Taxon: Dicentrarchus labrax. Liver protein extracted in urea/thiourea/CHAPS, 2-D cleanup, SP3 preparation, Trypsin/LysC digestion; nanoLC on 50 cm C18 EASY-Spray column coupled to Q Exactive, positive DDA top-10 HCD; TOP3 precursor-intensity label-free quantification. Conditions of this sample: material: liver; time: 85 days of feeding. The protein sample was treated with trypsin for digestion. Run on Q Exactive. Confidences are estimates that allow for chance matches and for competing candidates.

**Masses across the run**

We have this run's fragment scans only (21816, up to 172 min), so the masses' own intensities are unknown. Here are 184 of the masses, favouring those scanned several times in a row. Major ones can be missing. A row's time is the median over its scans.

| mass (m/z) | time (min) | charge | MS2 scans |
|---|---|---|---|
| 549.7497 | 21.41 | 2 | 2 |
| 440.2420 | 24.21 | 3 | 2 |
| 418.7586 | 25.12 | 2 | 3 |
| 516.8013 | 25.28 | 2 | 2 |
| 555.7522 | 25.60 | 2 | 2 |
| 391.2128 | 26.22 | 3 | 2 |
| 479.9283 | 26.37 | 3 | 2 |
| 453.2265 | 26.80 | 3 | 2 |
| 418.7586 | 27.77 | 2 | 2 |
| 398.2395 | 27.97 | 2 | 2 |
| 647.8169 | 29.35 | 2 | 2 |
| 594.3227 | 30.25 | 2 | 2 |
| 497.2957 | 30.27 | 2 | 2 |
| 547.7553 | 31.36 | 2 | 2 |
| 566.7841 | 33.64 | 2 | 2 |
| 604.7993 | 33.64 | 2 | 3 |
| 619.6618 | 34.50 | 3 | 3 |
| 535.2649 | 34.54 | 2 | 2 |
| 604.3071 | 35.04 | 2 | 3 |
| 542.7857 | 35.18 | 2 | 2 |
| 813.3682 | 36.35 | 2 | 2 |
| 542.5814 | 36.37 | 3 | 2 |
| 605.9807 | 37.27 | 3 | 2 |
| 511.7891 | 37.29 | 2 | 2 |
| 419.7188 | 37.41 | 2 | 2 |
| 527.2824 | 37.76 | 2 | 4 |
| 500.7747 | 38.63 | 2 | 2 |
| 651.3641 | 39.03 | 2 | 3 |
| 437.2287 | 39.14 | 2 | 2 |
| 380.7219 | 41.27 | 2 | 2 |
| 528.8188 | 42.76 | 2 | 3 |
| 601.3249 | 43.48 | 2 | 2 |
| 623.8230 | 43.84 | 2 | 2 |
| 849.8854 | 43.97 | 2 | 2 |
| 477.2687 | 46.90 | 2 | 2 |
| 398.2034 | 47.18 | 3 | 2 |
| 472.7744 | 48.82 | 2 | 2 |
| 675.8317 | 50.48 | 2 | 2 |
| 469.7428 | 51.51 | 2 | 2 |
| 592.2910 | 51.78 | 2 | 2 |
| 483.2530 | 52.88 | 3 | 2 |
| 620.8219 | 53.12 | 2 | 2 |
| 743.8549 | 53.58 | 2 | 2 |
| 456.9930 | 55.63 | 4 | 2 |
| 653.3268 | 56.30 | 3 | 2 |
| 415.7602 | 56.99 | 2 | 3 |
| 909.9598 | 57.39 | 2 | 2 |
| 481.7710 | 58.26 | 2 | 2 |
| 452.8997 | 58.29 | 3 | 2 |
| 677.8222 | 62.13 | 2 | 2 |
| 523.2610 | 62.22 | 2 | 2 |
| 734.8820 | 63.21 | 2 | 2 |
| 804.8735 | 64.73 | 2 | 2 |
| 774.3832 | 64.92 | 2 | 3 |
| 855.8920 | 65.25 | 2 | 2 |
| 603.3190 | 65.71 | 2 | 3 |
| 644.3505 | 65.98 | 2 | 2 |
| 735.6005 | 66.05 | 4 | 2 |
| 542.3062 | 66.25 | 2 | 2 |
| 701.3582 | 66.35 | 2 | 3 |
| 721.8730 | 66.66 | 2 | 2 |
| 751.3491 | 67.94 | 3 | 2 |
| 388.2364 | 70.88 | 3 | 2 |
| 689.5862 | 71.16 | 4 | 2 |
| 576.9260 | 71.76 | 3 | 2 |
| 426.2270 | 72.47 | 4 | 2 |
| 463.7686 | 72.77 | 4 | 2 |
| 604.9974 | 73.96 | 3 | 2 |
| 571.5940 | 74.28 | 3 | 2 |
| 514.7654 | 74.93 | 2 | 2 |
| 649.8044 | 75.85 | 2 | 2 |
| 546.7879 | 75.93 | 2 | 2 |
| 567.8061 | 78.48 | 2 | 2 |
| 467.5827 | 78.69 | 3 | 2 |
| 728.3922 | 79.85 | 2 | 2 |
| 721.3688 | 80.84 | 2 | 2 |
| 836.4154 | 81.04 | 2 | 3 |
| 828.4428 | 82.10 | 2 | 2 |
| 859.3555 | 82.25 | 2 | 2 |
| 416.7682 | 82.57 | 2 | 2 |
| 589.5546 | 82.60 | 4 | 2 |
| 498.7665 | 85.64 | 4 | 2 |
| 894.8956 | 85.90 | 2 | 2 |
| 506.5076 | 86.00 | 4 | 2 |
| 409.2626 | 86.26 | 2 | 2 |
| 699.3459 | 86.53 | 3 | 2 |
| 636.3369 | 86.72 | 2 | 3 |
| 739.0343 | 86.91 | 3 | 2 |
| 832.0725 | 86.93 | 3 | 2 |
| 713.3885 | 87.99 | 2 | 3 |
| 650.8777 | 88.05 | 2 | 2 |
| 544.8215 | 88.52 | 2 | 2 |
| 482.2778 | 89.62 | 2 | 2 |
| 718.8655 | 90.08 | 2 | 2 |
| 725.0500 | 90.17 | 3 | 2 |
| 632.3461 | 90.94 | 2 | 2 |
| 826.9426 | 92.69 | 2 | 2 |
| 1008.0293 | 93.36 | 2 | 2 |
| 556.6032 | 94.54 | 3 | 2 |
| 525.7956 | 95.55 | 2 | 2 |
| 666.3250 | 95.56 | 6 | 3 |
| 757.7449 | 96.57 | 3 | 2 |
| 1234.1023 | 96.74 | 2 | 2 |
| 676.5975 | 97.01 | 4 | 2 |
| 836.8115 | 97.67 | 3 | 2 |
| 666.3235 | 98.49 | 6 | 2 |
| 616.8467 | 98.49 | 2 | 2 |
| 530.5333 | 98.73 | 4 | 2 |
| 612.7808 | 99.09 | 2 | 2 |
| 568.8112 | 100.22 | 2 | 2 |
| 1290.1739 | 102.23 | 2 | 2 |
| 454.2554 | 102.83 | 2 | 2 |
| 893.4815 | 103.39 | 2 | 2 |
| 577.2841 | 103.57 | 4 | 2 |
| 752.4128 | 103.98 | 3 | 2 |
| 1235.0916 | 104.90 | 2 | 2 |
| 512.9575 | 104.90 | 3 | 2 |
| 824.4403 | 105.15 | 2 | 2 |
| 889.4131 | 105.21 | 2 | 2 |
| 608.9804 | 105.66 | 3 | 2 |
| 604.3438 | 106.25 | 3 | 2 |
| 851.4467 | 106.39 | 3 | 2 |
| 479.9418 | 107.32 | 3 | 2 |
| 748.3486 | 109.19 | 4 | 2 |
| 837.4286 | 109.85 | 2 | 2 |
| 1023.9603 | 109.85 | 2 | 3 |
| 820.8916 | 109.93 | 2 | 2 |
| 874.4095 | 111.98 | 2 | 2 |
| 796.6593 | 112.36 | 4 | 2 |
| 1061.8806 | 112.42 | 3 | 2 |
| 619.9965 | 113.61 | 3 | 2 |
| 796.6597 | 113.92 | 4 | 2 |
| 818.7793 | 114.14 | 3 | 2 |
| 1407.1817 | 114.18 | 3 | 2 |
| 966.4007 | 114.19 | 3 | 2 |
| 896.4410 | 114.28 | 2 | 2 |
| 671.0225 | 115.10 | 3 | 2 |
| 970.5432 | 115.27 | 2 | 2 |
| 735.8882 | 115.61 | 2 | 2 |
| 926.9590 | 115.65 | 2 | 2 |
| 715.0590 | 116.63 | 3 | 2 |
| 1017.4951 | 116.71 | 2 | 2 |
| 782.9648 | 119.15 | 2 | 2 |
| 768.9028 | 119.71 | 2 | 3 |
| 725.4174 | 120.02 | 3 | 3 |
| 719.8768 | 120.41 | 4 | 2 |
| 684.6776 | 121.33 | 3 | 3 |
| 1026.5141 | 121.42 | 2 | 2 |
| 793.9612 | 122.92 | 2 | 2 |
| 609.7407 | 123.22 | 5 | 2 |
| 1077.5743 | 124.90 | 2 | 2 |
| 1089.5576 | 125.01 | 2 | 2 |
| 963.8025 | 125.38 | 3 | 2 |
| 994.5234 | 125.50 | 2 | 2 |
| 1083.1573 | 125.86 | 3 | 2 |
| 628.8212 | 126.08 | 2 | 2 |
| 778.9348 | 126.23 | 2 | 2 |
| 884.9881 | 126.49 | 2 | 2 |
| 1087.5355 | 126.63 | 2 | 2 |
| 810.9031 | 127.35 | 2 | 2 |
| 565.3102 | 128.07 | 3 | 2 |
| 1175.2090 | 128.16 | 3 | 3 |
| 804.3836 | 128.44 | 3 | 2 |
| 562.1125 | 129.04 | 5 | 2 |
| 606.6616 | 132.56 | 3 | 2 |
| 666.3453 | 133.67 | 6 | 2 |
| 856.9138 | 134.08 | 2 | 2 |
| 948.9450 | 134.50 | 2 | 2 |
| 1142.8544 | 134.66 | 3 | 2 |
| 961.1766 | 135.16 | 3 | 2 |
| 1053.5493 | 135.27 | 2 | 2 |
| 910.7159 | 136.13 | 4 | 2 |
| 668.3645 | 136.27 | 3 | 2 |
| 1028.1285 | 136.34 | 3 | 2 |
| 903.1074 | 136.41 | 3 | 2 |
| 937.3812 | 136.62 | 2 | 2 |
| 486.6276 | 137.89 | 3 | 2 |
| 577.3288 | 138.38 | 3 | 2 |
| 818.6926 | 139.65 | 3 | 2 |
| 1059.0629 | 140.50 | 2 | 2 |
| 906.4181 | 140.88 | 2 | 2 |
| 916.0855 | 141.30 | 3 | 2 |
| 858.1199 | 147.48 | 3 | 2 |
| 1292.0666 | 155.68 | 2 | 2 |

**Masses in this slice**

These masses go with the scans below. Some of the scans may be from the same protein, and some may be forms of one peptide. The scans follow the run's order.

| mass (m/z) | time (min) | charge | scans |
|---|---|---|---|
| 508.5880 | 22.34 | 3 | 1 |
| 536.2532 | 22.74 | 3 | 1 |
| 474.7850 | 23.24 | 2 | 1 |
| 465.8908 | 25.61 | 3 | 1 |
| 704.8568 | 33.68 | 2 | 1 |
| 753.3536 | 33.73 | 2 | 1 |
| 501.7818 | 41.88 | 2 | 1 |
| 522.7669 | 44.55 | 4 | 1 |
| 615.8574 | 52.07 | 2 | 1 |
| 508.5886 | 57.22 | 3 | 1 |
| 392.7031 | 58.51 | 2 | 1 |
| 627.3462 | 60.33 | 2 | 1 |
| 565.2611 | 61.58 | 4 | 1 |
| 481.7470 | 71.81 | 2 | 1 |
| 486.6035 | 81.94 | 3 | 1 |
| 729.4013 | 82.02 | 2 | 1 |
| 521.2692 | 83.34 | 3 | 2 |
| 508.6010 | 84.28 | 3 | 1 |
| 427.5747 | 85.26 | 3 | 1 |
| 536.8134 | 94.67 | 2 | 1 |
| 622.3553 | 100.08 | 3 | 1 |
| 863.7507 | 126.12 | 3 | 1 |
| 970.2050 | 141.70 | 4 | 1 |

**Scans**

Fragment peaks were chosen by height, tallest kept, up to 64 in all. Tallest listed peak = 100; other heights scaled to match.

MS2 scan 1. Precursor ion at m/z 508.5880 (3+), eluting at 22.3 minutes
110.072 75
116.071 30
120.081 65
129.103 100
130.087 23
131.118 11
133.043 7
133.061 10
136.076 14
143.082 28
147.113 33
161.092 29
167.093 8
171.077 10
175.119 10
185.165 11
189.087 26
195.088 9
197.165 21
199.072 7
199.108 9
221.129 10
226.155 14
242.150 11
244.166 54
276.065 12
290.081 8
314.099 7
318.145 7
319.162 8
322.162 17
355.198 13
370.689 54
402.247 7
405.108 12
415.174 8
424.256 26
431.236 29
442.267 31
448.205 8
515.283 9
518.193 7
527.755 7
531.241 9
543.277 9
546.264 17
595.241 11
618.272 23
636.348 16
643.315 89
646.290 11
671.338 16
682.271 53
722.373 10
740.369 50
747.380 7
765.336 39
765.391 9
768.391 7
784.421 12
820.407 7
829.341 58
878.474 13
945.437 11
Peak identities:
- 110.072: imm. H
- 129.103: y1-H2O
- 130.087: y1-NH3
- 133.043: imm. C(cam)
- 147.113: y1
- 226.155: y2-H2O
- 244.166: y2
- 405.108: int. DC[Carbamidomethyl]E
- 424.256: y4-H2O
- 442.267: y4
- 518.193: int. IDC[Carbamidomethyl]E
- 636.348: y6
- 646.290: b5
- 747.380: y7-H2O
- 765.391: y7
- 878.474: y8
- 945.437: b8
Leading candidate: KIDC[Carbamidomethyl]ELEGHPTPK
Certainty: 99%
Could also be: none found
Source protein: Transketolase (tktb, A0A8C4HB22)

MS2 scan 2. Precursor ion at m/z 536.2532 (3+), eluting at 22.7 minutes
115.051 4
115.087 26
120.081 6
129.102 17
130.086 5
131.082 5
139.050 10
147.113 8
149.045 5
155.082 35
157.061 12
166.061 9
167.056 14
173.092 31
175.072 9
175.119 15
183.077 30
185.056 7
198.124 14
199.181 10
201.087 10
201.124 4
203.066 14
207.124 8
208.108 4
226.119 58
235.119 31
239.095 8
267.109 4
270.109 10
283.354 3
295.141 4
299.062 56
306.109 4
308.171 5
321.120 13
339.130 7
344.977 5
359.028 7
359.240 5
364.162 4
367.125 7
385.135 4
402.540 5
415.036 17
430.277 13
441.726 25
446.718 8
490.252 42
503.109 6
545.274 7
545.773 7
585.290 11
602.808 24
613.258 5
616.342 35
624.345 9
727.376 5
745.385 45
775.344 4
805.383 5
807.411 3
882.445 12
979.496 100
Peak identities:
- 173.092: a2
- 175.072: int. SD-CO
- 175.119: y1
- 183.077: b2-H2O
- 185.056: int. SD-H2O
- 198.124: int. PQ-CO
- 201.087: b2
- 203.066: int. SD
- 207.124: int. PH-CO
- 226.119: int. PQ
- 235.119: int. PH
- 267.109: int. HE
- 270.109: b3-H2O
- 359.240: y3
- 364.162: int. PHE
- 385.135: b4-H2O
- 430.277: y4
- 441.726: y8^2
- 490.252: y9^2
- 545.274: y10-H2O^2
- 545.773: y10-NH3^2
- 602.808: y11^2
- 616.342: y6
- 727.376: y7-H2O
- 745.385: y7
- 882.445: y8
- 979.496: y9
Leading candidate: EASDPQPHEGEAALR
Certainty: 99%
Could also be: none found
Source protein: F-actin-capping protein subunit alpha (CAPZA1, E6ZF12)

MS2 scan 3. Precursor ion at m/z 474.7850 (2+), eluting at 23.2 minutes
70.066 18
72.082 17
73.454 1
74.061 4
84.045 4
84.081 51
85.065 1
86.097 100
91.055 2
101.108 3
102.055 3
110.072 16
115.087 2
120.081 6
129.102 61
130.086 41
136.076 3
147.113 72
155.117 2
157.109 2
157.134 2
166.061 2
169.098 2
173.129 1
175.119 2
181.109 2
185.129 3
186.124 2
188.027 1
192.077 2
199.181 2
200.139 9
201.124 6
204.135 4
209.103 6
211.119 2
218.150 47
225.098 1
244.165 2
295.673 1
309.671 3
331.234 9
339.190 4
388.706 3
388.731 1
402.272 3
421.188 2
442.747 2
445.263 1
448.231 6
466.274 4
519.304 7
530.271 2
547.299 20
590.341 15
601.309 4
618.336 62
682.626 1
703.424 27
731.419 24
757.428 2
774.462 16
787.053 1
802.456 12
Peak identities:
- 72.082: imm. V
- 84.081: imm. K-NH3
- 86.097: imm. L/I
- 101.108: imm. K
- 129.102: y1-H2O
- 130.086: y1-NH3
- 136.076: imm. Y
- 147.113: y1
- 157.134: int. AL-CO
- 185.129: int. AL
- 200.139: y2-H2O
- 201.124: y2-NH3
- 211.119: b2-NH3
- 218.150: y2
- 309.671: b6^2
- 331.234: y3
- 402.272: y4
- 448.231: b4
- 466.274: prec-NH3^2
- 519.304: a5
- 530.271: b5-NH3
- 547.299: b5
- 590.341: a6
- 601.309: b6-NH3
- 618.336: b6
- 703.424: a7
- 731.419: b7
- 774.462: a8
- 802.456: b8
Leading candidate: RAYGVALAK
Certainty: 99%
Could also be: none found
Source protein: Transketolase (tktb, A0A8C4HB22)

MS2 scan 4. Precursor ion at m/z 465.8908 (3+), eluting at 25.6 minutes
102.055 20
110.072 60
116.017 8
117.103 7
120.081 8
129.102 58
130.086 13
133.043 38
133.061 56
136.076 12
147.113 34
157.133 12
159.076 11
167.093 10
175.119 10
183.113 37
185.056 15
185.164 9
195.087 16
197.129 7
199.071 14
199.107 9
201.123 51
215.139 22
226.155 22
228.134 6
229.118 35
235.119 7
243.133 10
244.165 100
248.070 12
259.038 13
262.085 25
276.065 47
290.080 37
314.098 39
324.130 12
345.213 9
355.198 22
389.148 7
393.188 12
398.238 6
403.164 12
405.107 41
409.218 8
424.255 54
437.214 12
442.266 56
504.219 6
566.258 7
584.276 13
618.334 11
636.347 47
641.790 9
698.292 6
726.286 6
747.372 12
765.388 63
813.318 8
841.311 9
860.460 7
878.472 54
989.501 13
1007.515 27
Compared with scan 1, this peptide measures about 128.09 Da lighter. Recurring here: that scan's y1, y2, y4, y6, y7 and y8.
Peak identities:
- 102.055: imm. E
- 110.072: imm. H
- 129.102: y1-H2O
- 130.086: y1-NH3
- 133.043: imm. C(cam)
- 147.113: y1
- 167.093: int. GH-CO
- 195.087: int. GH
- 199.107: int. PT
- 201.123: a2
- 215.139: int. EL-CO
- 226.155: y2-H2O
- 229.118: b2
- 235.119: int. HP
- 243.133: int. EL
- 244.165: y2
- 248.070: int. DC[Carbamidomethyl]-CO
- 262.085: int. C[Carbamidomethyl]E-CO
- 276.065: int. DC[Carbamidomethyl]
- 290.080: int. C[Carbamidomethyl]E
- 324.130: int. EGH
- 345.213: y3
- 389.148: b3
- 393.188: int. GHPT
- 403.164: int. C[Carbamidomethyl]EL
- 405.107: int. DC[Carbamidomethyl]E
- 424.255: y4-H2O
- 437.214: int. LEGH
- 442.266: y4
- 584.276: y10^2
- 618.334: y6-H2O
- 636.347: y6
- 641.790: y11^2
- 747.372: y7-H2O
- 765.388: y7
- 860.460: y8-H2O
- 878.472: y8
- 989.501: y9-H2O
- 1007.515: y9
Leading candidate: IDC[Carbamidomethyl]ELEGHPTPK
Certainty: 99%
Could also be: none found
Source protein: Transketolase (tktb, A0A8C4HB22)

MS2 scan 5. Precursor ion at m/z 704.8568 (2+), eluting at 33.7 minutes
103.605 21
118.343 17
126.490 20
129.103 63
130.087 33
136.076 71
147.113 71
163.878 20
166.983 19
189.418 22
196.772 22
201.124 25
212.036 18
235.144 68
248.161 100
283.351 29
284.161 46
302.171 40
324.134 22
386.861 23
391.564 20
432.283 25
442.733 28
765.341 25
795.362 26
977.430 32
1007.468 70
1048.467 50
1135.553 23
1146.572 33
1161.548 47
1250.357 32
Peak identities:
- 129.103: y1-H2O
- 130.087: y1-NH3
- 136.076: imm. Y
- 147.113: y1
- 235.144: a2
- 248.161: y2
- 432.283: y4
- 977.430: b9
- 1048.467: b10
- 1146.572: y11
- 1161.548: b11
Leading candidate: VYGGDDRVDAITK
Certainty: 90%
Could also be: none found
Source protein: Hydroxyacylglutathione hydrolase, mitochondrial (LOC127356171, A0A8C4EV95)

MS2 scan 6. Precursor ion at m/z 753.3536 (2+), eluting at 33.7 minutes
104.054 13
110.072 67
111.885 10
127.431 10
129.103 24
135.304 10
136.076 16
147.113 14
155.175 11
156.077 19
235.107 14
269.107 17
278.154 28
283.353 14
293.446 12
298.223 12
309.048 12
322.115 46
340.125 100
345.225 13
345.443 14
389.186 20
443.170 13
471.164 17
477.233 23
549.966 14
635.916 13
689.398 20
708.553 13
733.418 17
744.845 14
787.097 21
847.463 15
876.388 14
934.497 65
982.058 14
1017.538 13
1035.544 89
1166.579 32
Peak identities:
- 104.054: imm. M
- 110.072: imm. H
- 269.107: int. HM
- 322.115: b3-H2O
- 340.125: b3
- 345.225: y3
- 443.170: a4
- 471.164: b4
- 733.418: y7
- 744.845: prec-NH3^2
- 847.463: y8
- 934.497: y9
- 1017.538: y10-H2O
- 1035.544: y10
- 1166.579: y11
Leading candidate: SDHMTSNSTSLLGR
Certainty: 90%
Could also be: none found
Source protein: Vesicle-associated membrane protein-associated protein A (VAPA, A0A8P4G5P0)

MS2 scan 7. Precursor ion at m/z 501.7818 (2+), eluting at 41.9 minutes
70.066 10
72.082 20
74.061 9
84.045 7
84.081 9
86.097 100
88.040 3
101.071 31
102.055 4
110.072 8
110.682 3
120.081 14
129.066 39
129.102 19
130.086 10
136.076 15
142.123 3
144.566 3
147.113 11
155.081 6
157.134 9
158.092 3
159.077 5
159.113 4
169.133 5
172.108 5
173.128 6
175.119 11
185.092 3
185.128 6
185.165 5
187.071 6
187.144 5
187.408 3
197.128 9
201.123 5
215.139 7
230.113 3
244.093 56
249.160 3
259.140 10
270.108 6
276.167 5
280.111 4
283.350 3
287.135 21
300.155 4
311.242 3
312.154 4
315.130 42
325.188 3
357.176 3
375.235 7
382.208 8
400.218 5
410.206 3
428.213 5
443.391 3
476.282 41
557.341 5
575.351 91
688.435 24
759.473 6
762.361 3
Peak identities:
- 72.082: imm. V
- 74.061: imm. T
- 86.097: imm. L/I
- 88.040: imm. D
- 101.071: a2
- 129.066: b2
- 157.134: int. AI-CO
- 158.092: y1-NH3
- 159.077: int. AD-CO
- 173.128: int. VT-CO
- 175.119: y1
- 185.128: int. AI
- 187.071: int. AD
- 201.123: int. VT
- 244.093: b3
- 259.140: y2-NH3
- 276.167: y2
- 287.135: a4
- 300.155: int. DAI
- 315.130: b4
- 375.235: y3
- 400.218: a5
- 410.206: b5-H2O
- 428.213: b5
- 476.282: y4
- 557.341: y5-H2O
- 575.351: y5
- 688.435: y6
- 759.473: y7
Leading candidate: GADAIVTVTR
Certainty: 99%
Could also be: none found
Source protein: Ketimine reductase mu-crystallin (CRYM, E6ZGP4)

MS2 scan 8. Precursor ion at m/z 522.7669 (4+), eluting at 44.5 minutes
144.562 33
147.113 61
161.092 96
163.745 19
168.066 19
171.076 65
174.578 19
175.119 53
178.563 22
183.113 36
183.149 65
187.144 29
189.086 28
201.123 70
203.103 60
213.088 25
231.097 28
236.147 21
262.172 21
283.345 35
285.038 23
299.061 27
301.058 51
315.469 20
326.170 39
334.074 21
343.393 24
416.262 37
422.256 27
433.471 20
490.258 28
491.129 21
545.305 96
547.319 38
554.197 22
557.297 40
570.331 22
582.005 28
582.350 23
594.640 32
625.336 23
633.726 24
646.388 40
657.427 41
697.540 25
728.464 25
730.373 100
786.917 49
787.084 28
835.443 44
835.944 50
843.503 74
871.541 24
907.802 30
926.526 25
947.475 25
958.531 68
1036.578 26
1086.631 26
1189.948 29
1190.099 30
Peak identities:
- 161.092: a2
- 171.076: b2-H2O
- 175.119: y1
- 189.086: b2
- 326.170: int. PLD
- 416.262: y3
- 422.256: y7^2
- 545.305: y4
- 557.297: y14^3
- 730.373: y12^2
- 786.917: y13^2
- 835.443: y14^2
- 835.944: y14^2+i
- 843.503: y7
- 958.531: y8
- 1086.631: y9
Leading candidate: TSTEPLDEEKDGLKEQLR
Certainty: 99%
Could also be: none found
Source protein: RAB GTPase activating protein 1 like (rabgap1l, A0A8C4HLA5)

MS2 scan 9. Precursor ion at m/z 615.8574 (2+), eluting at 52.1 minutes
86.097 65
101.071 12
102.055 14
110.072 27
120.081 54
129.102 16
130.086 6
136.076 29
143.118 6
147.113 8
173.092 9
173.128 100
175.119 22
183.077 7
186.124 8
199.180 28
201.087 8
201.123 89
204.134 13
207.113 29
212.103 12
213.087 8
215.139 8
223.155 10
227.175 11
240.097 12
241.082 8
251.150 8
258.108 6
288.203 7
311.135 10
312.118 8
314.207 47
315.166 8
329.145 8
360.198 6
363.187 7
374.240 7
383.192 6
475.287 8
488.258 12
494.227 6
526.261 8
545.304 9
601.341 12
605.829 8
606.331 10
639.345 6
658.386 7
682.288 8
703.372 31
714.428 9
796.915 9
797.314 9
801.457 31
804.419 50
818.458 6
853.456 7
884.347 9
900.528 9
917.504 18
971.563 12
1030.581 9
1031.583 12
Peak identities:
- 86.097: imm. L/I
- 129.102: y1-H2O
- 130.086: y1-NH3
- 147.113: y1
- 173.128: a2
- 186.124: y2-H2O
- 199.180: int. LI-CO
- 201.123: b2
- 204.134: y2
- 215.139: int. IT
- 227.175: int. LI
- 314.207: b3
- 315.166: y7-NH3^2
- 374.240: y4
- 475.287: y5
- 703.372: y8
- 804.419: y9
- 917.504: y10
- 1030.581: y11
Leading candidate: TVLITGGNTGIGK
Certainty: 99%
Could also be: none found
Source protein: Uncharacterized protein (LOC127352819, A0A8C4EWM1)
Likely also present: QEAVSLLQGQR, 2+, precursor 614.84. Ions: y1 175.119, b2 258.108, b3 329.145, y3 360.198, y4 488.258, y5 601.341, y6 714.428, y7 801.457, y8 900.528, y9 971.563

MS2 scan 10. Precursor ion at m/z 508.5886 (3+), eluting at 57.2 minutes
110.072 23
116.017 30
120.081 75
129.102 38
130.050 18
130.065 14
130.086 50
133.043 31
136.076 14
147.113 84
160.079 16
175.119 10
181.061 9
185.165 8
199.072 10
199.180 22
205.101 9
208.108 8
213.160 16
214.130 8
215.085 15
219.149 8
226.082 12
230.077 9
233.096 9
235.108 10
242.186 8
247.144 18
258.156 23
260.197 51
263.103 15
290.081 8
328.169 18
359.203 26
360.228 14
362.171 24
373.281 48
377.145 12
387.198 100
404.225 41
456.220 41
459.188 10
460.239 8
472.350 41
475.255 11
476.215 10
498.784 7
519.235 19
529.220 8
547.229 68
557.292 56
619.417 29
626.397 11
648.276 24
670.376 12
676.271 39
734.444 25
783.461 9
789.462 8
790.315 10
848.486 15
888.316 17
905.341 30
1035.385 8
Peak identities: -
Leading candidate: no reliable match

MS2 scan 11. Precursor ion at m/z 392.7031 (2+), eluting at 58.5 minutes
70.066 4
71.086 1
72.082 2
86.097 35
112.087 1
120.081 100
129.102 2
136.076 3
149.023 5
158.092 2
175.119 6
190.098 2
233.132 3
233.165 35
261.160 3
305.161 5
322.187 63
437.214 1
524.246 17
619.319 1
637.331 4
Peak identities:
- 72.082: imm. V
- 120.081: imm. F
- 129.102: y1-H2O
- 136.076: imm. Y
- 261.160: y2
- 524.246: b5
- 637.331: y6
Leading candidate: FVGYGNK
Certainty: 75%
Could also be: none found
Source protein: Ig-like domain-containing protein (LOC127358033, A0A8P4GB16), if the peptide is right

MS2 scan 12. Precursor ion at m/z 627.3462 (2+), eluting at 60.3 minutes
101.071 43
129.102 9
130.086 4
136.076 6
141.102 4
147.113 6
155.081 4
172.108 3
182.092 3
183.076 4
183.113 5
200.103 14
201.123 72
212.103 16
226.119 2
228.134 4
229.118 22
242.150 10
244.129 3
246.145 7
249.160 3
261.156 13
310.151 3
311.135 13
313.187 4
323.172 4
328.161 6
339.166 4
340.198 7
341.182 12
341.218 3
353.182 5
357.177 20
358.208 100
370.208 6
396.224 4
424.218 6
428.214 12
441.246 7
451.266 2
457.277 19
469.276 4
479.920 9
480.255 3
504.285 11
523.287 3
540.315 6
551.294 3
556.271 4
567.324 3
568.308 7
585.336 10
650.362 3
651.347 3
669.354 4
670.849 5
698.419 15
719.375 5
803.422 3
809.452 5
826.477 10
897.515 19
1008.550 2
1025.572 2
Peak identities:
- 101.071: imm. Q
- 129.102: y1-H2O
- 130.086: y1-NH3
- 147.113: y1
- 172.108: int. QA-CO
- 200.103: int. QA
- 201.123: a2
- 212.103: int. PN
- 228.134: int. QV
- 229.118: b2
- 242.150: int. LQ
- 244.129: y2-NH3
- 261.156: y2
- 313.187: int. LQA
- 328.161: int. QAQ
- 339.166: b3-H2O
- 340.198: y3-H2O
- 341.182: y3-NH3
- 341.218: int. IQV
- 357.177: b3
- 358.208: y3
- 370.208: int. QIQ
- 428.214: b4
- 441.246: int. LQAQ
- 457.277: y4
- 469.276: int. QIQV
- 556.271: b5
- 568.308: y5-NH3
- 585.336: y5
- 651.347: b6-H2O
- 669.354: b6
- 698.419: y6
- 809.452: y7-NH3
- 826.477: y7
- 897.515: y8
- 1008.550: y9-NH3
- 1025.572: y9
Leading candidate: DLQAQIQVPNK
Certainty: 99%
Could also be: none found
Source protein: Transketolase (tktb, A0A8C4HB22)

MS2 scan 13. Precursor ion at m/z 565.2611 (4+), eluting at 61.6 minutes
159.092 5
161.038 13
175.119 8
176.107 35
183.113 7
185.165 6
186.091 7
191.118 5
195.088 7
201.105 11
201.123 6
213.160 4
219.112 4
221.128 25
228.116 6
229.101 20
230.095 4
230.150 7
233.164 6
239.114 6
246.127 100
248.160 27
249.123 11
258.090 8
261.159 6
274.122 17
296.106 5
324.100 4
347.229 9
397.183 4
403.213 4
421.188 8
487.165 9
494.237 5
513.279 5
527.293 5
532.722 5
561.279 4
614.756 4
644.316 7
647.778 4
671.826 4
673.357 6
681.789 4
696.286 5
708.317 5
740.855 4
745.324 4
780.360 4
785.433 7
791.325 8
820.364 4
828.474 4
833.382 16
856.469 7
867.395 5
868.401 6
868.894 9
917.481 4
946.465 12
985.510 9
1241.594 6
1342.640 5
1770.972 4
Peak identities:
- 183.113: int. VT-H2O
- 195.088: int. GH
- 201.123: int. VT
- 221.128: int. FT-CO
- 230.095: int. PC[Carbamidomethyl]-CO
- 230.150: y2-H2O
- 233.164: int. LF-CO
- 239.114: int. HT
- 246.127: a2
- 248.160: y2
- 249.123: int. FT
- 258.090: int. PC[Carbamidomethyl]
- 261.159: int. LF
- 274.122: b2
- 296.106: int. C[Carbamidomethyl]Y-CO
- 324.100: int. C[Carbamidomethyl]Y
- 347.229: y3
- 397.183: int. HTTG
- 421.188: b3
- 487.165: int. C[Carbamidomethyl]YY
- 647.778: b11-H2O^2
- 671.826: y11^2
- 673.357: y5
- 820.364: y13^2
- 833.382: y6
- 868.894: y14^2
- 946.465: y7
- 1241.594: y10
- 1342.640: y11
Leading candidate: C[Carbamidomethyl]LFTPC[Carbamidomethyl]HTTGHIC[Carbamidomethyl]YYVTK
Certainty: 99%
Could also be: none found
Source protein: Hydroxyacylglutathione hydrolase, mitochondrial (LOC127356171, A0A8C4EV95)

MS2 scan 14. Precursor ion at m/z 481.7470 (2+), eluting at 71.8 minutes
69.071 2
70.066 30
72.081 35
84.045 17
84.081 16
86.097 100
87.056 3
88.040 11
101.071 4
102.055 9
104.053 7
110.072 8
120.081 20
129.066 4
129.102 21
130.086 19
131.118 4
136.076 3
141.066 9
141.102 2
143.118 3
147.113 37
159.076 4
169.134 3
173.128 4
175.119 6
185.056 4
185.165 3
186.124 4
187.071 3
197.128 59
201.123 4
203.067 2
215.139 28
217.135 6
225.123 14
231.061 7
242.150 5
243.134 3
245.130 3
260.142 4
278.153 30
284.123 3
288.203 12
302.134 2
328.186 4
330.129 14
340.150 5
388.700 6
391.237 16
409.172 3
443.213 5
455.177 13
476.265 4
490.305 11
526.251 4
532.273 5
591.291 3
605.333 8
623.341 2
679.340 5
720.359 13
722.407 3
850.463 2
Peak identities:
- 72.081: imm. V
- 84.045: imm. E-H2O
- 84.081: imm. K-NH3
- 86.097: imm. L/I
- 88.040: imm. D
- 102.055: a1
- 104.053: imm. M
- 129.102: y1-H2O
- 130.086: y1-NH3
- 147.113: y1
- 203.067: int. DD-CO
- 215.139: a2
- 217.135: int. LM-CO
- 225.123: b2-H2O
- 231.061: int. DD
- 243.134: b2
- 245.130: int. LM
- 260.142: y2-H2O
- 278.153: y2
- 328.186: int. DVL
- 330.129: int. DDV
- 340.150: b3-H2O
- 391.237: y3
- 443.213: int. LDDV
- 455.177: b4-H2O
- 490.305: y4
- 605.333: y5
- 720.359: y6
Leading candidate: ELDDVLMK
Certainty: 99%
Could also be: none found
Source protein: Ketimine reductase mu-crystallin (CRYM, E6ZGP4)

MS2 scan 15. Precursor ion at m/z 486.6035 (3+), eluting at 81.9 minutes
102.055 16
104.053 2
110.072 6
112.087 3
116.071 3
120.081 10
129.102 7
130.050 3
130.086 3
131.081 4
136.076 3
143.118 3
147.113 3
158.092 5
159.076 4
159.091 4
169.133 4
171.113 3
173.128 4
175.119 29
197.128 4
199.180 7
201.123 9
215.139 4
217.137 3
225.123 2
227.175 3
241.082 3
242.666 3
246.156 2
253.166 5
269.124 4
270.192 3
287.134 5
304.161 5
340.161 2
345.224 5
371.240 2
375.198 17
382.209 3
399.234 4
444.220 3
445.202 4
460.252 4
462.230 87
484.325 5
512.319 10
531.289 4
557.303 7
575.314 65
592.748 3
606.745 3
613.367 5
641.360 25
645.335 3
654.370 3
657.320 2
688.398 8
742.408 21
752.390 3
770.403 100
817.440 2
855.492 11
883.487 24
Peak identities:
- 102.055: imm. E
- 112.087: imm. R-NH3
- 131.081: int. SA-CO
- 158.092: y1-NH3
- 159.076: int. SA
- 173.128: int. LS-CO
- 175.119: y1
- 199.180: int. IL-CO
- 201.123: int. LS
- 227.175: int. IL
- 253.166: b2-NH3
- 270.192: b2
- 287.134: y2-NH3
- 304.161: y2
- 371.240: a3
- 375.198: y3
- 382.209: b3-NH3
- 399.234: b3
- 444.220: y4-H2O
- 445.202: y4-NH3
- 462.230: y4
- 484.325: a4
- 512.319: b4
- 557.303: y5-H2O
- 575.314: y5
- 613.367: a5
- 641.360: b5
- 688.398: y6
- 742.408: a6
- 752.390: b6-H2O
- 770.403: b6
- 817.440: y7
- 855.492: a7
- 883.487: b7
Leading candidate: IRELEEILSAER
Certainty: 99%
Could also be: none found
Source protein: Lamin B2 (lmnb2, A0A8C4HKN0)

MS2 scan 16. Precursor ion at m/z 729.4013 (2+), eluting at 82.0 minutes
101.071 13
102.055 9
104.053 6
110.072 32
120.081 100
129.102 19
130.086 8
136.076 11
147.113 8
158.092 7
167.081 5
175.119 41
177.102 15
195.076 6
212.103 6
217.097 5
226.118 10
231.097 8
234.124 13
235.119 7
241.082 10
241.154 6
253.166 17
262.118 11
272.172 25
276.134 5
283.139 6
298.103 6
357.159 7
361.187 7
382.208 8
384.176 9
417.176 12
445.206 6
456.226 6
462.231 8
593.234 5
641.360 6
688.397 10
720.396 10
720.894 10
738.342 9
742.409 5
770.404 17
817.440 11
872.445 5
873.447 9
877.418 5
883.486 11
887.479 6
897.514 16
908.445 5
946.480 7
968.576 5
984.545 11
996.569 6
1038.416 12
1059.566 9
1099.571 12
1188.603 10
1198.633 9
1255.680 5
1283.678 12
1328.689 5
Same neutral mass as scan 15, in a different charge state and at about the same time. Recurring here: that scan's b5, b6, b7, y1, y4, y6 and y7.
Peak identities:
- 102.055: imm. E
- 158.092: y1-NH3
- 175.119: y1
- 253.166: b2-NH3
- 382.208: b3-NH3
- 445.206: y4-NH3
- 462.231: y4
- 641.360: b5
- 688.397: y6
- 720.396: prec-H2O^2
- 720.894: prec-NH3^2
- 742.409: a6
- 770.404: b6
- 817.440: y7
- 883.486: b7
- 946.480: y8
- 968.576: a8
- 996.569: b8
- 1059.566: y9
- 1188.603: y10
- 1255.680: a11
- 1283.678: b11
Leading candidate: IRELEEILSAER
Certainty: 99%
Could also be: none found
Source protein: Lamin B2 (lmnb2, A0A8C4HKN0)
Likely also present: NFVDSPVIVDAQR, 2+, precursor 730.38. Ions: b2 262.118, b3 361.187, b8 872.445, y8 897.514, y9 984.545, y10 1099.571, y11 1198.633

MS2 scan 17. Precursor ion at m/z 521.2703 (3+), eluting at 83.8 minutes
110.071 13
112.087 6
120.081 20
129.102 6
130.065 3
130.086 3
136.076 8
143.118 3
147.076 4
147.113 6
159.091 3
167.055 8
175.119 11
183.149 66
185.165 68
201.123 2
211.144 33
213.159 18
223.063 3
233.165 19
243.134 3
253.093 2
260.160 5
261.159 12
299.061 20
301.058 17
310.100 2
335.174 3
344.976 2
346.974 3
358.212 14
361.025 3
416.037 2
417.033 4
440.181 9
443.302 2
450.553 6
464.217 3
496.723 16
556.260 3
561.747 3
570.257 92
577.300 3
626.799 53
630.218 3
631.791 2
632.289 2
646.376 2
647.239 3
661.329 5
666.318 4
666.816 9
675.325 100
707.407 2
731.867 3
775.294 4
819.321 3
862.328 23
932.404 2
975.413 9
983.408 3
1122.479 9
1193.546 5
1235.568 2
Peak identities:
- 112.087: imm. R-NH3
- 129.102: y1-H2O
- 130.086: y1-NH3
- 147.113: y1
- 185.165: a2
- 213.159: b2
- 261.159: y2
- 450.553: y11^3
- 666.318: y11-H2O^2
- 666.816: y11-NH3^2
- 675.325: y11^2
- 731.867: y12^2
Leading candidate: VILAC[Carbamidomethyl]RDMDRANK
Certainty: 40%
Could also be: none found
Source protein: Uncharacterized protein (LOC127352819, A0A8C4EWM1), if the peptide is right

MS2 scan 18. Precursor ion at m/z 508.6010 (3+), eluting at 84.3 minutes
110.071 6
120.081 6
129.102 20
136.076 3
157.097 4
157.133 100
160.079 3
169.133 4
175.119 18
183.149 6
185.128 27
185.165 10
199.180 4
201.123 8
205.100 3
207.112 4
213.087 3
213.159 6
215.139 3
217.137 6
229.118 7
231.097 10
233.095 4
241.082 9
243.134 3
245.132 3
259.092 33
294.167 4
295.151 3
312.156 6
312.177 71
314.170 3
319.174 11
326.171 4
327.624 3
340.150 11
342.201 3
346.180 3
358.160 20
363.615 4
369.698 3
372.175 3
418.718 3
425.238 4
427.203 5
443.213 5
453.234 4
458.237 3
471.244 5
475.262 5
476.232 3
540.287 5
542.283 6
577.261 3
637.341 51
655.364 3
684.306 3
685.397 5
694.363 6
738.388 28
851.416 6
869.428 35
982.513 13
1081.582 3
Peak identities:
- 110.071: imm. H
- 157.133: a2
- 175.119: y1
- 185.128: b2
- 185.165: int. VI-CO
- 201.123: int. EV-CO
- 205.100: y3-H2O^2
- 213.159: int. VI
- 215.139: int. IE-CO
- 217.137: int. IM-CO
- 229.118: int. EV
- 231.097: int. EE-CO
- 233.095: int. MT
- 241.082: int. EE-H2O
- 243.134: int. IE
- 245.132: int. IM
- 259.092: int. EE
- 294.167: y2-H2O
- 295.151: y2-NH3
- 312.177: y2
- 314.170: b3
- 319.174: y5^2
- 326.171: int. PLD
- 340.150: int. EEV-H2O
- 342.201: int. EVI
- 346.180: int. IMT
- 358.160: int. EEV
- 369.698: y6^2
- 372.175: int. IEE
- 427.203: y3
- 443.213: b4
- 471.244: int. IEEV
- 540.287: y4
- 542.283: b5
- 637.341: y5
- 655.364: b6
- 738.388: y6
- 851.416: y7-H2O
- 869.428: y7
- 982.513: y8
- 1081.582: y9
Leading candidate: AIEEVIMTPLDHR
Certainty: 99%
Could also be: none found
Source protein: 6-pyruvoyl tetrahydrobiopterin synthase (pts, A0A8P4GUM0)

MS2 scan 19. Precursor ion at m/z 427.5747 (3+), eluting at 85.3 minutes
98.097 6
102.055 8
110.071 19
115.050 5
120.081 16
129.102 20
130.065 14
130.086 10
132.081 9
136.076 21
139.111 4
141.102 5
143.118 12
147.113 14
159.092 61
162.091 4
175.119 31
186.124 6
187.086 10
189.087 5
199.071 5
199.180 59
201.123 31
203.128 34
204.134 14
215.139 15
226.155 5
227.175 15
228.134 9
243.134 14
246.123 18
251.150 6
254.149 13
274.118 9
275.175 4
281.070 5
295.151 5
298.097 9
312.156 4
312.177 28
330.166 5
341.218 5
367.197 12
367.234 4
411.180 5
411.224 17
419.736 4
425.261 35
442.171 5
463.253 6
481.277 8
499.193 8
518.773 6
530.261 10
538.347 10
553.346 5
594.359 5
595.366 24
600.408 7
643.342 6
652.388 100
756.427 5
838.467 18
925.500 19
Peak identities:
- 102.055: imm. E
- 110.071: imm. H
- 115.050: int. GG
- 159.092: imm. W
- 175.119: y1
- 199.180: a2
- 215.139: int. LE-CO
- 227.175: b2
- 228.134: int. GGI
- 243.134: int. LE
- 246.123: int. SW-CO
- 251.150: int. LH
- 274.118: int. SW
- 295.151: y2-NH3
- 312.156: int. LES-H2O
- 312.177: y2
- 330.166: int. LES
- 341.218: int. GGIL
- 411.224: y7-NH3^2
- 419.736: y7^2
- 425.261: y3
- 463.253: y8^2
- 518.773: y9-H2O^2
- 538.347: y4
- 595.366: y5
- 652.388: y6
- 838.467: y7
- 925.500: y8
Leading candidate: ILESWGGILHR
Certainty: 99%
Could also be: none found
Source protein: RAB GTPase activating protein 1 like (rabgap1l, A0A8C4HLA5)

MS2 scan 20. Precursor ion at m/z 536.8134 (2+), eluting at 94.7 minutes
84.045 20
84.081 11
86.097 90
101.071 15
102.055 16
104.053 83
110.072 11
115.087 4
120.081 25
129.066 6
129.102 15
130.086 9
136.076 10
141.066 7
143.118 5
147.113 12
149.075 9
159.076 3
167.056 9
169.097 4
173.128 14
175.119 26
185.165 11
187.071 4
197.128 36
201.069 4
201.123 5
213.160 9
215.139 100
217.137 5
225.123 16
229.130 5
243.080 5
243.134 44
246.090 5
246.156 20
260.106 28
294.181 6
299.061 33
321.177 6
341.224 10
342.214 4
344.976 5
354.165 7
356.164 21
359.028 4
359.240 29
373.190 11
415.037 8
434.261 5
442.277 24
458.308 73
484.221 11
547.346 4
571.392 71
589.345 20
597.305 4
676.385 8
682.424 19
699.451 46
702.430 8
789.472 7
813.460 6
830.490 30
Peak identities:
- 84.045: imm. E-H2O
- 86.097: imm. L/I
- 101.071: imm. Q
- 102.055: a1
- 104.053: imm. M
- 175.119: y1
- 185.165: int. IV-CO
- 213.160: int. IV
- 215.139: a2
- 225.123: b2-H2O
- 229.130: y2-NH3
- 243.134: b2
- 246.156: y2
- 260.106: int. MQ
- 342.214: y3-NH3
- 356.164: b3-H2O
- 359.240: y3
- 373.190: int. LMQ
- 458.308: y4
- 484.221: b4-H2O
- 571.392: y5
- 597.305: b5-H2O
- 682.424: y6-NH3
- 699.451: y6
- 813.460: y7-NH3
- 830.490: y7
Leading candidate: ELMQIVLAR
Certainty: 99%
Could also be: none found
Source protein: AP complex subunit sigma (ap1s1, A0A8P4GLL1)

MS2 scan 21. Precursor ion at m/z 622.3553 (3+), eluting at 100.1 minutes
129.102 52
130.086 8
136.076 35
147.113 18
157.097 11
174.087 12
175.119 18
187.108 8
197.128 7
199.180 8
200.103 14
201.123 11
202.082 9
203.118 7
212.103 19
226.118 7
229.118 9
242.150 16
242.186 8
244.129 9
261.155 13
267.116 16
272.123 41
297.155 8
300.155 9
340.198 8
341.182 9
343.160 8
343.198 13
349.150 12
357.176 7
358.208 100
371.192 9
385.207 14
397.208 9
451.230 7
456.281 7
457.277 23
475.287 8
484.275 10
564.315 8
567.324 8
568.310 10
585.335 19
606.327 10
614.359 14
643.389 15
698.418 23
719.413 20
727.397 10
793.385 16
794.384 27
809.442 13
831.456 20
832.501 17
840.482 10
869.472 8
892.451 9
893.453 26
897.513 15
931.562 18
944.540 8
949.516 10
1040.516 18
Against scan 12, the neutral mass is about 611.37 Da heavier. The peaks in common include scan 12's y1, y2, y3, y4, y5, y6 and y8. Moved by the same mass: that scan's b2 to 840.482 (b8 here).
Peak identities:
- 129.102: a2
- 130.086: y1-NH3
- 147.113: y1
- 157.097: b2
- 197.128: int. VP
- 200.103: int. QA
- 201.123: int. DL-CO
- 212.103: int. PN
- 229.118: int. DL
- 242.150: int. LQ
- 242.186: int. LK
- 244.129: a3
- 261.155: y2
- 272.123: b3
- 340.198: y3-H2O
- 341.182: y3-NH3
- 343.198: a4
- 357.176: int. DLQ
- 358.208: y3
- 371.192: b4
- 385.207: int. GDVL
- 456.281: a5
- 457.277: y4
- 484.275: b5
- 568.310: y5-NH3
- 585.335: y5
- 698.418: y6
- 727.397: b7
- 840.482: b8
- 897.513: y8
Leading candidate: VGDVLKDLQAQIQVPNK
Certainty: 99%
Could also be: none found
Source protein: Transketolase (tktb, A0A8C4HB22)

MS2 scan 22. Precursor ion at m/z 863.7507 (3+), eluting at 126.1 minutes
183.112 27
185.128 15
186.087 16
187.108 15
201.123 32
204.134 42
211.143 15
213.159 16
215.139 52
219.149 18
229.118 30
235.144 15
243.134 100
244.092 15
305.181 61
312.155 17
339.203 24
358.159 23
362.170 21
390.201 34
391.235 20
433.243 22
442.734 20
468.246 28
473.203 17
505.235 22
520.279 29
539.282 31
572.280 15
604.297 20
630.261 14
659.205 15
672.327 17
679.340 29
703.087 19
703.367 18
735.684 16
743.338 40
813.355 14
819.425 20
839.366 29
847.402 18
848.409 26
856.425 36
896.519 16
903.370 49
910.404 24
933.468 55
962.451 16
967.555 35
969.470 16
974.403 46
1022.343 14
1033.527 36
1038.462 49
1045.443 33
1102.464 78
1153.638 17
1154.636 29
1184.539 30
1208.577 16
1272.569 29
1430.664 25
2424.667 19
Peak identities:
- 187.108: y2-NH3
- 204.134: y2
- 215.139: a2
- 243.134: b2
- 305.181: y3
- 362.170: int. FVD
- 390.201: b3
- 468.246: y4
- 539.282: y5
- 604.297: b5
- 679.340: y7-CH4SO
- 703.367: b6
- 743.338: y7
- 839.366: y8-CH4SO
- 903.370: y8
- 910.404: y9-CH4SO
- 974.403: y9
- 1038.462: y11-CH4SO
- 1045.443: y10
- 1102.464: y11
- 1208.577: y13-CH4SO
- 1272.569: y13
Leading candidate: LEFVDVATGSLGQGLGAAC[Carbamidomethyl]GM[Oxidation]AYTGK
Certainty: 99%
Could also be: none found
Source protein: Transketolase (tktb, A0A8C4HB22)

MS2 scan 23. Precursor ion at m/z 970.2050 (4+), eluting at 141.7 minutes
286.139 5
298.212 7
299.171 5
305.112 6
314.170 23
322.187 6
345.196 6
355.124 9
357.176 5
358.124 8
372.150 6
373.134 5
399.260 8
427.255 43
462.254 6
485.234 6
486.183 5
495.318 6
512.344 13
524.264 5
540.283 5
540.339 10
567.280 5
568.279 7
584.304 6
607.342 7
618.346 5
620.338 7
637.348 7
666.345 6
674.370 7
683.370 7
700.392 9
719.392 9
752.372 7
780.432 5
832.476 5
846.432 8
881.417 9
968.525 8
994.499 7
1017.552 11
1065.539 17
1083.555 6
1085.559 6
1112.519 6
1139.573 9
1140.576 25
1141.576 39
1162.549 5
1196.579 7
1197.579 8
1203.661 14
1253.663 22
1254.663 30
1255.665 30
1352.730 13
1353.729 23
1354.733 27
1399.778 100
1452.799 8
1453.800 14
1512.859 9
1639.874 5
Peak identities:
- 322.187: y2
- 524.264: y4
- 637.348: y5
- 752.372: y6
- 881.417: y7
- 994.499: y8
- 1065.539: y9
- 1196.579: y10
- 1197.579: y10+i
Leading candidate: MGAISQSNVNLVGSHC[Carbamidomethyl]GVSIGEDGPSQMALEDLAMFR
Certainty: 60%
Could also be: none found
Source protein: Transketolase (tktb, A0A8C4HB22), if the peptide is right

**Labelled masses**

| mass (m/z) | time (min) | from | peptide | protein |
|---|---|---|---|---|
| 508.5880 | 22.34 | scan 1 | KIDC[Carbamidomethyl]ELEGHPTPK | tktb |
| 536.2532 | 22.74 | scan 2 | EASDPQPHEGEAALR | CAPZA1 |
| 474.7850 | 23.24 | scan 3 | RAYGVALAK | tktb |
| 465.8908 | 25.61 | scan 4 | IDC[Carbamidomethyl]ELEGHPTPK | tktb |
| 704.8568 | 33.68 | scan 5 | VYGGDDRVDAITK | Hydroxyacylglutathione hydrolase, mitochondrial (A0A8C4EV95) |
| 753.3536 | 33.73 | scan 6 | SDHMTSNSTSLLGR | VAPA |
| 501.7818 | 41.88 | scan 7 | GADAIVTVTR | CRYM |
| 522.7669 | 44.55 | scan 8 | TSTEPLDEEKDGLKEQLR | rabgap1l |
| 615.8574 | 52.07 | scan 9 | TVLITGGNTGIGK | Uncharacterized protein (A0A8C4EWM1) |
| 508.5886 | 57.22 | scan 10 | unlabelled | - |
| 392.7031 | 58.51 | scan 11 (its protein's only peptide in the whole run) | FVGYGNK (uncertain) | Ig-like domain-containing protein (A0A8P4GB16), if the peptide is right (rests on one peptide) |
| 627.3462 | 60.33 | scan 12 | DLQAQIQVPNK | tktb |
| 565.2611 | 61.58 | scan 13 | C[Carbamidomethyl]LFTPC[Carbamidomethyl]HTTGHIC[Carbamidomethyl]YYVTK | Hydroxyacylglutathione hydrolase, mitochondrial (A0A8C4EV95) |
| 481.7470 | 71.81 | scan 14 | ELDDVLMK | CRYM |
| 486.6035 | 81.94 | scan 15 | IRELEEILSAER | lmnb2 |
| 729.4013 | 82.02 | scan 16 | IRELEEILSAER | lmnb2 |
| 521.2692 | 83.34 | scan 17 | VILAC[Carbamidomethyl]RDMDRANK (only a guess) | Uncharacterized protein (A0A8C4EWM1), if the peptide is right |
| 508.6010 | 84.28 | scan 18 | AIEEVIMTPLDHR | pts |
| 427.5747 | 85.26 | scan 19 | ILESWGGILHR | rabgap1l |
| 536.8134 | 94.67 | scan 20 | ELMQIVLAR | ap1s1 |
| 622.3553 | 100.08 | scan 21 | VGDVLKDLQAQIQVPNK | tktb |
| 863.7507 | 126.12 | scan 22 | LEFVDVATGSLGQGLGAAC[Carbamidomethyl]GM[Oxidation]AYTGK | tktb |
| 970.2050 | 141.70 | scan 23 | MGAISQSNVNLVGSHC[Carbamidomethyl]GVSIGEDGPSQMALEDLAMFR (uncertain) | tktb, if the peptide is right |

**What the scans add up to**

- Scans 1, 3, 4, 12, 21 and 22: 6 peptides of Transketolase (tktb, A0A8C4HB22). These scans cover residues 102-140, 270-286 and 323-331 of its 629 residues. Scan 23 may belong here too.
- Scans 5 and 13: 2 peptides of Hydroxyacylglutathione hydrolase, mitochondrial (LOC127356171, A0A8C4EV95). These scans cover residues 130-142 and 159-176 of its 315 residues.
- Scans 7 and 14: 2 peptides of Ketimine reductase mu-crystallin (CRYM, E6ZGP4). These scans cover residues 195-204 and 233-240 of its 315 residues.
- Scans 8 and 19: 2 peptides of RAB GTPase activating protein 1 like (rabgap1l, A0A8C4HLA5). These scans cover residues 453-463 and 908-925 of its 997 residues.